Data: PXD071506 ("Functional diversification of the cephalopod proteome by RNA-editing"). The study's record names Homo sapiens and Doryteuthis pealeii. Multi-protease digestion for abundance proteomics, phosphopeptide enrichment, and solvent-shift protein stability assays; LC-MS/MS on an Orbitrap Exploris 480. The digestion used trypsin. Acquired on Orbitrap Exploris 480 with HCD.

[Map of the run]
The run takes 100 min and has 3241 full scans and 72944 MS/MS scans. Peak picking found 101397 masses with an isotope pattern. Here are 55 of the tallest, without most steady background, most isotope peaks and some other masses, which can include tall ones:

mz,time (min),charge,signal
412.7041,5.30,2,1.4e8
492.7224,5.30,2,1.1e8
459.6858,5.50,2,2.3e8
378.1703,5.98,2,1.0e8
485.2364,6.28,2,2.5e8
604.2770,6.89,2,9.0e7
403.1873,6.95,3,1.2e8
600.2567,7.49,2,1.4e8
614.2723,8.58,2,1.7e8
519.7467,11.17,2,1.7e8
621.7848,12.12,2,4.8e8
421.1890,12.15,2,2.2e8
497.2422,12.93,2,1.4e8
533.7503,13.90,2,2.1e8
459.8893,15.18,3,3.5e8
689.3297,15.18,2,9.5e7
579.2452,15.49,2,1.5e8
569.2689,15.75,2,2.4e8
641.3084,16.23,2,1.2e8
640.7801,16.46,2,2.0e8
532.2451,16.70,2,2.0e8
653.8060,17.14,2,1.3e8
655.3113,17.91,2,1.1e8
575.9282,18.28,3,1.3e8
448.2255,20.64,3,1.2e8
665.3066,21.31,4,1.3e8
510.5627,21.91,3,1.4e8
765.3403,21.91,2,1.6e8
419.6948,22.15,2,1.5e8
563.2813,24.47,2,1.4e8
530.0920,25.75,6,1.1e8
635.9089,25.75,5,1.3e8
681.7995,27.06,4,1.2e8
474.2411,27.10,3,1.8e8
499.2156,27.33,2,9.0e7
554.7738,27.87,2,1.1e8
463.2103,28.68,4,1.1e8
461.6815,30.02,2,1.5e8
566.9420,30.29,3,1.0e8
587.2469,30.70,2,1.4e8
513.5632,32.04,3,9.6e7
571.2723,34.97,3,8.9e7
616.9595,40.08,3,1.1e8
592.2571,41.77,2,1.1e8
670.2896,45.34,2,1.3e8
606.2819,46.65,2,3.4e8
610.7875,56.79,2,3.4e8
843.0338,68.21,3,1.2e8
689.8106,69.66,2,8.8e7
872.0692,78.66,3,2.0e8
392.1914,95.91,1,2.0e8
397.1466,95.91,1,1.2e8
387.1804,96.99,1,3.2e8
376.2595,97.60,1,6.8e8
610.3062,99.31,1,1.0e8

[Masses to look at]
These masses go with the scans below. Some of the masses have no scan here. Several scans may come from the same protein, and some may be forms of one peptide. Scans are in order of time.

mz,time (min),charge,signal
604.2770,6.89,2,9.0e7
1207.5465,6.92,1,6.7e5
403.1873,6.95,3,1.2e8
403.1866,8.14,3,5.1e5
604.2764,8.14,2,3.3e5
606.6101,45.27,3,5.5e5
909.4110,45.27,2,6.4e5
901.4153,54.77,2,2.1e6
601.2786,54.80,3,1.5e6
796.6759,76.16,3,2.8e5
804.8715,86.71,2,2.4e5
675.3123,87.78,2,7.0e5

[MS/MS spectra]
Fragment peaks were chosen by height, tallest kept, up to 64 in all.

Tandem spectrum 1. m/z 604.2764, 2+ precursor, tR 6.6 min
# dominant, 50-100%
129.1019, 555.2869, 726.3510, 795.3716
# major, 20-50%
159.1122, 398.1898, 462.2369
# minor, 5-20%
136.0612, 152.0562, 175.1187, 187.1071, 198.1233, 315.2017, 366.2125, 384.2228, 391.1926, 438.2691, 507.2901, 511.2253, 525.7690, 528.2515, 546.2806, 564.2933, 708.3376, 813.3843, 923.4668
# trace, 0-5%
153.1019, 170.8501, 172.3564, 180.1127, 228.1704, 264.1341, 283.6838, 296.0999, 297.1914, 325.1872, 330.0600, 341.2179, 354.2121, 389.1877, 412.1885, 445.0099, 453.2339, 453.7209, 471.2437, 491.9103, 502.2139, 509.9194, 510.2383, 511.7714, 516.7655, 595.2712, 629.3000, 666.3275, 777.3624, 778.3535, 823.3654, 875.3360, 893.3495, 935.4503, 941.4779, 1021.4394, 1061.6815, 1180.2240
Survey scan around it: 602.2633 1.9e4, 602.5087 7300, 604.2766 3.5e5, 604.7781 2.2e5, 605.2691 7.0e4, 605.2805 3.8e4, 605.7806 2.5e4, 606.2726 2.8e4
What each peak is: 175.1187 y1 +R, 391.1926 y3 +SE, 528.2515 y4 +H, 629.3000 y5 +T, 726.3510 y6 +P, 893.3495 y7 +S(ph), 1021.4394 y8 +K, 511.2253 y8^2, 187.1071 b2 +SV, 315.2017 b3 +K, 510.2383 y4-H2O, 708.3376 y6-H2O, 795.3716 y7-H3PO4, 875.3360 y7-H2O, 398.1898 y7-H3PO4^2, 923.4668 y8-H3PO4, 462.2369 y8-H3PO4^2, 511.7714 y9-H3PO4^2, 297.1914 b3-H2O, 384.2228 b4-H3PO4, 935.4503 b9-H3PO4, 159.1122 a2, 555.2869 parent-H3PO4^2, 595.2712 parent-H2O^2, 228.1704 internal VK, 296.0999 internal KS(ph)
Candidates:
1. SVKS(ph)PTHSER | 99%

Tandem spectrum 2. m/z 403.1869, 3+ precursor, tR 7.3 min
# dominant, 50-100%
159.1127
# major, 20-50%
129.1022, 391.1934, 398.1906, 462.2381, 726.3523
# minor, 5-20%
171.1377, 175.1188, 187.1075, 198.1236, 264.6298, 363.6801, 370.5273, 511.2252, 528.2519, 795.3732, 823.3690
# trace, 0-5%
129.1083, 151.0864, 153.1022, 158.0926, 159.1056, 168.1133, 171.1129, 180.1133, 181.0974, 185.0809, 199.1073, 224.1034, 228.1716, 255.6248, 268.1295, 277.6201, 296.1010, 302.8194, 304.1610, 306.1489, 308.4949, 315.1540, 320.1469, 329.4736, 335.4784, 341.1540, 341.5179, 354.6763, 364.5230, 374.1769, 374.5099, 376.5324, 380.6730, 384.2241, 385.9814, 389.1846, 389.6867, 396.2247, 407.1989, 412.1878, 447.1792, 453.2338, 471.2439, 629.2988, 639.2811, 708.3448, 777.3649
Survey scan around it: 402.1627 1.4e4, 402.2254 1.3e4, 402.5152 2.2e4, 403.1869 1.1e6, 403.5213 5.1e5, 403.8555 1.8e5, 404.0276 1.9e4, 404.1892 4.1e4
Same neutral mass as scan 1, at another charge. The peaks in common include scan 1's b2, y1, y3, y4, y5, y6 and y8^2.
What each peak is: 175.1188 y1 +R, 304.1610 y2 +E, 391.1934 y3 +S, 528.2519 y4 +H, 264.6298 y4^2, 629.2988 y5 +T, 315.1540 y5^2, 726.3523 y6 +P, 363.6801 y6^2, 447.1792 y7^2 +S(ph), 511.2252 y8^2 +K, 341.1540 y8^3, 374.1769 y9^3 +V, 187.1075 b2 +SV, 158.0926 y1-NH3, 255.6248 y4-H2O^2, 306.1489 y5-H2O^2, 708.3448 y6-H2O, 354.6763 y6-H2O^2, 795.3732 y7-H3PO4, 398.1906 y7-H3PO4^2, 462.2381 y8-H3PO4^2, 384.2241 b4-H3PO4, 159.1127 a2, 370.5273 parent-H3PO4^3, 171.1129 internal PT-CO, 181.0974 internal PT-H2O, 199.1073 internal PT, 228.1716 internal VK, 296.1010 internal KS(ph), 374.5099 y9^3 isotope
Candidates:
1. SVKS(ph)PTHSER | 99%

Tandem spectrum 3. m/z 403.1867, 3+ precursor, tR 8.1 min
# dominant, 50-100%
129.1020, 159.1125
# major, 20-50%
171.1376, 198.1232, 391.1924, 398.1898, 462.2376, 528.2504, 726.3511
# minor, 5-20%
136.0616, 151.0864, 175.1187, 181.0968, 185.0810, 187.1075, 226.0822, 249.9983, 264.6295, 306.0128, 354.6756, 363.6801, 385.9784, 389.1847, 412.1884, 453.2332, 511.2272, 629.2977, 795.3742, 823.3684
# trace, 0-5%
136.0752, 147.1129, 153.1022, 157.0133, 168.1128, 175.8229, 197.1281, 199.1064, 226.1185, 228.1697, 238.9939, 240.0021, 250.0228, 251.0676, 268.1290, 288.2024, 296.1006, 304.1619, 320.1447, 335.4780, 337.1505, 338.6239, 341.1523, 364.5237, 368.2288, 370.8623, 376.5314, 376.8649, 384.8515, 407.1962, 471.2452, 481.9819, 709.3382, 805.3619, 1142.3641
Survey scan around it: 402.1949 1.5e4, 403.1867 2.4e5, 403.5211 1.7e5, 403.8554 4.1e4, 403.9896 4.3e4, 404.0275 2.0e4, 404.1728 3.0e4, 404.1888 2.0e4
The same neutral mass as scan 1, at another charge, but 2 min later. Shared peaks include that scan's b2, y1, y3, y4, y5, y6 and y8^2.
What each peak is: 175.1187 y1 +R, 304.1619 y2 +E, 391.1924 y3 +S, 528.2504 y4 +H, 264.6295 y4^2, 629.2977 y5 +T, 726.3511 y6 +P, 363.6801 y6^2, 511.2272 y8^2 +KS(ph), 341.1523 y8^3, 187.1075 b2 +SV, 354.6756 y6-H2O^2, 795.3742 y7-H3PO4, 398.1898 y7-H3PO4^2, 462.2376 y8-H3PO4^2, 159.1125 a2, 181.0968 internal PT-H2O, 199.1064 internal PT, 228.1697 internal VK, 296.1006 internal KS(ph)
Candidates:
1. SVKS(ph)PTHSER | 99%

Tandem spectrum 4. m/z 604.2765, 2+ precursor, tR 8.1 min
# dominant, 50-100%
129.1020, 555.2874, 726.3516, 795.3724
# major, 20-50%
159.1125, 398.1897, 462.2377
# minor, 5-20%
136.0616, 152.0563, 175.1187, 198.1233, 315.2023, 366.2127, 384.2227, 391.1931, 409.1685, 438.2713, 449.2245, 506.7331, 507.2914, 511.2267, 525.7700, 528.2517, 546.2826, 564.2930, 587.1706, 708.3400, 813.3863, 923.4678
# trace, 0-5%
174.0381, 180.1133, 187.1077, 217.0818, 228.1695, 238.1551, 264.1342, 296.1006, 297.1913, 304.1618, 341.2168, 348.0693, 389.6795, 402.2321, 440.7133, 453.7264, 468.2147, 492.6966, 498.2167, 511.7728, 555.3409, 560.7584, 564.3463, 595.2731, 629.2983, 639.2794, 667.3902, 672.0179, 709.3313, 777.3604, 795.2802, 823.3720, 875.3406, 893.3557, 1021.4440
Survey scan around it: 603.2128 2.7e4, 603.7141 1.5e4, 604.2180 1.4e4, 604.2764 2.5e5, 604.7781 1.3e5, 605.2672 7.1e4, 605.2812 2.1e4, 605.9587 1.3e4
The same neutral mass as scan 3, in a different charge state and at about the same time. Shared peaks include that scan's b2, y1, y2, y3, y4, y5, y6 and y8^2.
What each peak is: 175.1187 y1 +R, 304.1618 y2 +E, 391.1931 y3 +S, 528.2517 y4 +H, 629.2983 y5 +T, 726.3516 y6 +P, 893.3557 y7 +S(ph), 1021.4440 y8 +K, 511.2267 y8^2, 560.7584 y9^2 +V, 187.1077 b2 +SV, 315.2023 b3 +K, 708.3400 y6-H2O, 709.3313 y6-NH3, 795.3724 y7-H3PO4, 875.3406 y7-H2O, 398.1897 y7-H3PO4^2, 923.4678 y8-H3PO4, 462.2377 y8-H3PO4^2, 511.7728 y9-H3PO4^2, 297.1913 b3-H2O, 384.2227 b4-H3PO4, 159.1125 a2, 555.2874 parent-H3PO4^2, 595.2731 parent-H2O^2, 217.0818 internal SE, 228.1695 internal VK, 296.1006 internal KS(ph)
Candidates:
1. SVKS(ph)PTHSER | 99%

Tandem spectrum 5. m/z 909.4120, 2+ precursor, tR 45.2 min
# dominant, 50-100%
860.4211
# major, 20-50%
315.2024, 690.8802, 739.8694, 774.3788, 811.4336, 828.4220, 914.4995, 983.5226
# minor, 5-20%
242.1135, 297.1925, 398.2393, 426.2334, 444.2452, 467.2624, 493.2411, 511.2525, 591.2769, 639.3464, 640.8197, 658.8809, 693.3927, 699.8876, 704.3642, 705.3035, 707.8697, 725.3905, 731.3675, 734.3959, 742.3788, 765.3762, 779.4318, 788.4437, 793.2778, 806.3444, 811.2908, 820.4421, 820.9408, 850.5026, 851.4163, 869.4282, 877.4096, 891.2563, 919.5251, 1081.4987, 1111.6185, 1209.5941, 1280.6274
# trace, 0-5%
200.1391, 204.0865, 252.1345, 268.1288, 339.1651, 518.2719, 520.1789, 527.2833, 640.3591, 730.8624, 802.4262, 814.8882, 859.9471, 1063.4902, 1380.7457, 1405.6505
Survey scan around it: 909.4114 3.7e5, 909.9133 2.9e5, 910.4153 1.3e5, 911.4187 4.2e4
What each peak is: 315.2024 y3 +PAK, 444.2452 y4 +E, 591.2769 y5 +M(ox), 704.3642 y6 +I, 914.4995 y8 +PI, 1081.4987 y9 +S(ph), 1209.5941 y10 +K, 1280.6274 y11 +A, 640.8197 y11^2, 739.8694 y13^2 +PT, 200.1391 y2-H2O, 297.1925 y3-H2O, 426.2334 y4-H2O, 527.2833 y5-CH4SO, 850.5026 y8-CH4SO, 983.5226 y9-H3PO4, 1063.4902 y9-H2O, 1111.6185 y10-H3PO4, 1380.7457 y13-H3PO4, 690.8802 y13-H3PO4^2, 707.8697 y13-CH4SO^2, 730.8624 y13-H2O^2, 774.3788 y14-H3PO4^2, 242.1135 b3-H3PO4, 339.1651 b4-H3PO4, 520.1789 b5-H2O, 511.2525 b6-H3PO4, 639.3464 b7-H3PO4, 806.3444 b8-H3PO4, 1405.6505 b13-H3PO4, 860.4211 parent-H3PO4^2, 877.4096 parent-CH4SO^2, 398.2393 internal PTAK, 731.3675 y13-H2O^2 isotope
Candidates:
1. TAS(ph)PTAKS(ph)PIIM(ox)EPAK | 90%
2. T(ph)ASPTAKS(ph)PIIM(ox)EPAK | 10%

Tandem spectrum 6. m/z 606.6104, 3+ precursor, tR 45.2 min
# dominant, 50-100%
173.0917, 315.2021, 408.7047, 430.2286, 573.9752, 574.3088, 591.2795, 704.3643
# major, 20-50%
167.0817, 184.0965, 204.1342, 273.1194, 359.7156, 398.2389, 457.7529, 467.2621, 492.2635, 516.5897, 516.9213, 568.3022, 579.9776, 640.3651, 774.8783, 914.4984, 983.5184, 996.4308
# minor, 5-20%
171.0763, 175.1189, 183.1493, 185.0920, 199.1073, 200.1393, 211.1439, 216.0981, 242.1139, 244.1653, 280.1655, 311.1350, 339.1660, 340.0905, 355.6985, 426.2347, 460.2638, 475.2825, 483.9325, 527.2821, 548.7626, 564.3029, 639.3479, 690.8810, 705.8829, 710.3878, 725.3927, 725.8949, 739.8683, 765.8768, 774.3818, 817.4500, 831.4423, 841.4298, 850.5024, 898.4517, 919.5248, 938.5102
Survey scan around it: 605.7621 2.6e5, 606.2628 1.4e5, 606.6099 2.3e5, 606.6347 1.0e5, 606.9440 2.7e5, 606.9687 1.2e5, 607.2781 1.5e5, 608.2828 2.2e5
The same neutral mass as scan 5, at another charge and at about the same time. The peaks in common include that scan's y3, y5, y6, y8 and y13^2.
What each peak is: 315.2021 y3 +PAK, 591.2795 y5 +M(ox)E, 704.3643 y6 +I, 817.4500 y7 +I, 914.4984 y8 +P, 457.7529 y8^2, 739.8683 y13^2, 173.0917 b2 +TA, 340.0905 b3 +S(ph), 200.1393 y2-H2O, 426.2347 y4-H2O, 527.2821 y5-CH4SO, 640.3651 y6-CH4SO, 850.5024 y8-CH4SO, 983.5184 y9-H3PO4, 492.2635 y9-H3PO4^2, 690.8810 y13-H3PO4^2, 774.3818 y14-H3PO4^2, 242.1139 b3-H3PO4, 339.1660 b4-H3PO4, 639.3479 b7-H3PO4, 398.2389 internal PTAK
Candidates:
1. TAS(ph)PTAKS(ph)PIIM(ox)EPAK | 98%

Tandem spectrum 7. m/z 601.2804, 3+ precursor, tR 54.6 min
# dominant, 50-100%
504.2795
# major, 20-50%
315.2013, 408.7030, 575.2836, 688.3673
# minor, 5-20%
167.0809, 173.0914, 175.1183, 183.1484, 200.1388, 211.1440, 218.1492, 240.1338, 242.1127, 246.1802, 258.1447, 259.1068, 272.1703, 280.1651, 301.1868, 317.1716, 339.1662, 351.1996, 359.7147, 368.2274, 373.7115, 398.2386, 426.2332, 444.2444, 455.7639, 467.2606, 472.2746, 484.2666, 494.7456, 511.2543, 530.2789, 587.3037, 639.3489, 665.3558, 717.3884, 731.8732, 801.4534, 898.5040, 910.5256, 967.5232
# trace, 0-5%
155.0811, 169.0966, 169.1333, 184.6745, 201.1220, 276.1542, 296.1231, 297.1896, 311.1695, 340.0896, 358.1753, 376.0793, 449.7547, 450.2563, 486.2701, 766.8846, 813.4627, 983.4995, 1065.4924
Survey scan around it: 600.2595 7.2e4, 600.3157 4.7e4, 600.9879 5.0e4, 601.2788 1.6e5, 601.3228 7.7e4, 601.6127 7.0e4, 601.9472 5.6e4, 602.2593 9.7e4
Compared with scan 6, the neutral mass is about 15.99 Da lighter. Shared peaks include scan 6's b2, b3 and y3. Shifted by that mass, divided by the ion's charge: scan 6's y5 to 575.2836, y6 to 688.3673, y7 to 801.4534, y8 to 898.5040, y8^2 to 449.7547.
What each peak is: 218.1492 y2 +AK, 315.2013 y3 +P, 444.2444 y4 +E, 575.2836 y5 +M, 688.3673 y6 +I, 801.4534 y7 +I, 898.5040 y8 +P, 449.7547 y8^2, 1065.4924 y9 +S(ph), 731.8732 y13^2, 173.0914 b2 +TA, 340.0896 b3 +S(ph), 200.1388 y2-H2O, 201.1220 y2-NH3, 297.1896 y3-H2O, 426.2332 y4-H2O, 967.5232 y9-H3PO4, 484.2666 y9-H3PO4^2, 155.0811 b2-H2O, 242.1127 b3-H3PO4, 339.1662 b4-H3PO4, 511.2543 b6-H3PO4, 639.3489 b7-H3PO4, 301.1868 internal TAK, 398.2386 internal PTAK, 450.2563 y8^2 isotope
Candidates:
1. TAS(ph)PTAKS(ph)PIIMEPAK | 98%

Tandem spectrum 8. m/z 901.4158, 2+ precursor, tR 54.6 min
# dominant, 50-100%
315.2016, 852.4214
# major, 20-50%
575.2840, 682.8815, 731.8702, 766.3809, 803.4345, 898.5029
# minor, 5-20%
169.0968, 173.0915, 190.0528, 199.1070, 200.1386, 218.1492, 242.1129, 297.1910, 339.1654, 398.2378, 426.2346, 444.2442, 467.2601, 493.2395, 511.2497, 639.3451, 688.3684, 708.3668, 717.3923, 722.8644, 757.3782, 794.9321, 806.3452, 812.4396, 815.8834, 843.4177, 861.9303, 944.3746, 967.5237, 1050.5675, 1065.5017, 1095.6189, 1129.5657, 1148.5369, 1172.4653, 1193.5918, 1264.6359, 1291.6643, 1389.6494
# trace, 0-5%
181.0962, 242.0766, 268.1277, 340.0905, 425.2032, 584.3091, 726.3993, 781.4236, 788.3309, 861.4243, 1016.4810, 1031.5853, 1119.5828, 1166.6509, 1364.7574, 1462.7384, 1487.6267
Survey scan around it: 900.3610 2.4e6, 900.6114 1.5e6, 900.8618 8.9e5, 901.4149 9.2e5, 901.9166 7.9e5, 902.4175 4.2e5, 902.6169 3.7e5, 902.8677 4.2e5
Same neutral mass as scan 7, in a different charge state and at about the same time. Shared peaks include scan 7's y2, y3, y4, y5, y6, y8, y9 and y13^2.
What each peak is: 218.1492 y2 +AK, 315.2016 y3 +P, 444.2442 y4 +E, 575.2840 y5 +M, 688.3684 y6 +I, 898.5029 y8 +PI, 1065.5017 y9 +S(ph), 1193.5918 y10 +K, 1264.6359 y11 +A, 1462.7384 y13 +PT, 731.8702 y13^2, 173.0915 b2 +TA, 340.0905 b3 +S(ph), 1487.6267 b13, 200.1386 y2-H2O, 297.1910 y3-H2O, 426.2346 y4-H2O, 967.5237 y9-H3PO4, 1095.6189 y10-H3PO4, 1166.6509 y11-H3PO4, 1364.7574 y13-H3PO4, 682.8815 y13-H3PO4^2, 722.8644 y13-H2O^2, 766.3809 y14-H3PO4^2, 242.1129 b3-H3PO4, 339.1654 b4-H3PO4, 511.2497 b6-H3PO4, 639.3451 b7-H3PO4, 806.3452 b8-H3PO4, 1016.4810 b10-H3PO4, 1129.5657 b11-H3PO4, 1389.6494 b13-H3PO4, 852.4214 parent-H3PO4^2, 169.0968 internal PA, 181.0962 internal PT-H2O, 199.1070 internal PT, 398.2378 internal PTAK, 584.3091 internal PIIME
Candidates:
1. TAS(ph)PTAKS(ph)PIIMEPAK | 99%

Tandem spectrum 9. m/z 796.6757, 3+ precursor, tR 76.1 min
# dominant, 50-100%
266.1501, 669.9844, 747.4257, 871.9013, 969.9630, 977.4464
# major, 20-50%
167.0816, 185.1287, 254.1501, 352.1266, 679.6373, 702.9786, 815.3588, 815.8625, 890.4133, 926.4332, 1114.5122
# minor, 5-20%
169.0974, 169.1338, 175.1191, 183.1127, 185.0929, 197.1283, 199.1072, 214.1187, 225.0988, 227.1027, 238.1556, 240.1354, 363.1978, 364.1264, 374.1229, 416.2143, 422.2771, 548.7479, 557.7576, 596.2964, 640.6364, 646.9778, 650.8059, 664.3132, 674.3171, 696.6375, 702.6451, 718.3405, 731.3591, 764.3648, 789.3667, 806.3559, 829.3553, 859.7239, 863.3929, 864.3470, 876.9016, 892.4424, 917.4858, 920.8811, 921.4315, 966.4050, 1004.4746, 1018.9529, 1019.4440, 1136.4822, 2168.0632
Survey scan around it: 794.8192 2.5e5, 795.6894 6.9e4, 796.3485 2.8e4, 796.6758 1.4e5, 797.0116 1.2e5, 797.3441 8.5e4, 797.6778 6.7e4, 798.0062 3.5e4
What each peak is: 175.1191 y1 +R, 363.1978 y3 +TS, 789.3667 y7, 890.4133 y8 +T, 977.4464 y9 +S, 1114.5122 y10 +H, 557.7576 y10^2, 650.8059 y12^2 +SV, 864.3470 y15^2 +S(ph)EM, 920.8811 y16^2 +L, 1018.9529 y18^2 +PV, 679.6373 y18^3, 185.1287 b2 +AL, 352.1266 b3 +S(ph), 548.7479 y10-H2O^2, 815.3588 y15-H3PO4^2, 871.9013 y16-H3PO4^2, 921.4315 y17-H3PO4^2, 969.9630 y18-H3PO4^2, 254.1501 b3-H3PO4, 169.1338 internal PV-CO, 197.1283 internal PV, 225.0988 internal HS, 364.1264 internal S(ph)PV, 815.8625 y15-H3PO4^2 isotope
Candidates:
1. ALS(ph)PVLS(ph)EMSVHSTAMSHTSR | 95%
2. ALS(ph)PVLSEMS(ph)VHSTAMSHTSR | 5%

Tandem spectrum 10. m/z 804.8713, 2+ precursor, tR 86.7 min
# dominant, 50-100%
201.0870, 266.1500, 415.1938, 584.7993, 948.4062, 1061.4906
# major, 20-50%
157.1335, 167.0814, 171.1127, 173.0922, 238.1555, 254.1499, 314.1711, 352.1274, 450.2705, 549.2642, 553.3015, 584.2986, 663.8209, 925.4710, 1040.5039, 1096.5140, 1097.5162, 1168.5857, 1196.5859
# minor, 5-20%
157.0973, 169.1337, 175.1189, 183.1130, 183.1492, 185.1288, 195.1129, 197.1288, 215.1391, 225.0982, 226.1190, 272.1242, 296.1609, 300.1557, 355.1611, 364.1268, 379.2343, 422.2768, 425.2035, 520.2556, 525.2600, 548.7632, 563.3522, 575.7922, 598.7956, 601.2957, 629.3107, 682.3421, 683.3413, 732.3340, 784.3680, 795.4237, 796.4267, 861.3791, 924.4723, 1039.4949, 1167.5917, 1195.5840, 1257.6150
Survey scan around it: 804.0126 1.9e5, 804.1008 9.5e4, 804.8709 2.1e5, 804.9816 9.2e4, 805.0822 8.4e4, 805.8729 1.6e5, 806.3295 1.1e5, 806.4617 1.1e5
Relative to scan 9, the neutral mass is about 779.28 Da lighter. Recurring here: that scan's b2 and b3. Shifted by that mass, divided by the ion's charge: scan 9's y18^2 to 629.3107 (y12^2 here).
What each peak is: 415.1938 y4, 601.2957 y6 +SV, 732.3340 y7 +M, 861.3791 y8 +E, 948.4062 y9 +S, 1061.4906 y10 +L, 1257.6150 y12 +PV, 629.3107 y12^2, 185.1288 b2 +AL, 352.1274 b3 +S(ph), 173.0922 y2-H2O, 663.8209 y13-H3PO4^2, 254.1499 b3-H3PO4, 450.2705 b5-H3PO4, 563.3522 b6-H3PO4, 157.1335 a2, 364.1268 internal S(ph)PV
Candidates:
1. ALS(ph)PVLSEMSVHSTA | 99%

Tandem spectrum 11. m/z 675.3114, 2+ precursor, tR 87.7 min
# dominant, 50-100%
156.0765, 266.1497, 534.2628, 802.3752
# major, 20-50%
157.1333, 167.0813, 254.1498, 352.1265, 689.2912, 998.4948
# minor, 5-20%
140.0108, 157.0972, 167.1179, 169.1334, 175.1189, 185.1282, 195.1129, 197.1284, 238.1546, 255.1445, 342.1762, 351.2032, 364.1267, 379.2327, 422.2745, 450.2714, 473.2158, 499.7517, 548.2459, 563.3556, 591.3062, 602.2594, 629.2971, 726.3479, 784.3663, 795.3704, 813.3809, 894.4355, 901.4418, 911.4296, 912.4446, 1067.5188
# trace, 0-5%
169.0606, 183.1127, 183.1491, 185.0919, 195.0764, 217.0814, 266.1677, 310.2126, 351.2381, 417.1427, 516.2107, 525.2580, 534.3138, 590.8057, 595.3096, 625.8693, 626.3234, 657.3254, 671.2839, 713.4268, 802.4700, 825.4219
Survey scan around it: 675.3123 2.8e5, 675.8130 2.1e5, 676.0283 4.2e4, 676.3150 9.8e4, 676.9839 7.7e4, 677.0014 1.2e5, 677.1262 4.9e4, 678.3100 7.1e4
Against scan 10, the neutral mass is about 259.12 Da lighter. The peaks in common include that scan's b2 and b3. Shifted by that mass: scan 10's y4 to 156.0765 (y1 here), y6 to 342.1762 (y3 here), y7 to 473.2158 (y4 here), y8 to 602.2594 (y5 here), y9 to 689.2912 (y6 here).
What each peak is: 156.0765 y1 +H, 255.1445 y2 +V, 342.1762 y3 +S, 473.2158 y4 +M, 602.2594 y5 +E, 689.2912 y6 +S, 802.3752 y7 +L, 901.4418 y8 +V, 998.4948 y9 +P, 499.7517 y9^2, 185.1282 b2 +AL, 352.1265 b3 +S(ph), 548.2459 b5 +PV, 671.2839 y6-H2O, 784.3663 y7-H2O, 1067.5188 y10-H3PO4, 534.2628 y10-H3PO4^2, 590.8057 y11-H3PO4^2, 167.1179 b2-H2O, 254.1498 b3-H3PO4, 351.2032 b4-H3PO4, 450.2714 b5-H3PO4, 563.3556 b6-H3PO4, 157.1333 a2, 626.3234 parent-H3PO4^2, 169.1334 internal PV-CO, 197.1284 internal PV, 217.0814 internal SE, 310.2126 internal PVL, 364.1267 internal S(ph)PV, 657.3254 internal PVLSEM, 591.3062 y11-H3PO4^2 isotope
Candidates:
1. ALS(ph)PVLSEMSVH | 99%

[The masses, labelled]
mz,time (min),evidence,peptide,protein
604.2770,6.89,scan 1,SVKS(ph)PTHSER,NF220
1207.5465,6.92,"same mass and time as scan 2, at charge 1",SVKS(ph)PTHSER,NF220
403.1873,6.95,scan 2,SVKS(ph)PTHSER,NF220
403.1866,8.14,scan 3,SVKS(ph)PTHSER,NF220
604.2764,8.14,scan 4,SVKS(ph)PTHSER,NF220
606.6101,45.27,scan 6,TAS(ph)PTAKS(ph)PIIM(ox)EPAK,NF220
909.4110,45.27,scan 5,TAS(ph)PTAKS(ph)PIIM(ox)EPAK (site uncertain),NF220
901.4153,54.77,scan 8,TAS(ph)PTAKS(ph)PIIMEPAK,NF220
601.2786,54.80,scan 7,TAS(ph)PTAKS(ph)PIIMEPAK,NF220
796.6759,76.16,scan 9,ALS(ph)PVLS(ph)EMSVHSTAMSHTSR (site uncertain),NF220
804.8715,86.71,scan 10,ALS(ph)PVLSEMSVHSTA,NF220
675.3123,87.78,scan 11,ALS(ph)PVLSEMSVH,NF220

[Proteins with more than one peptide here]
- Scans 1, 2, 3, 4, 5, 6, 7, 8, 9, 10 and 11: 5 peptides of Neurofilament protein (NF220, Q25388, Doryteuthis pealeii). These scans cover residues 758-778 and 786-811 of its 1200 residues.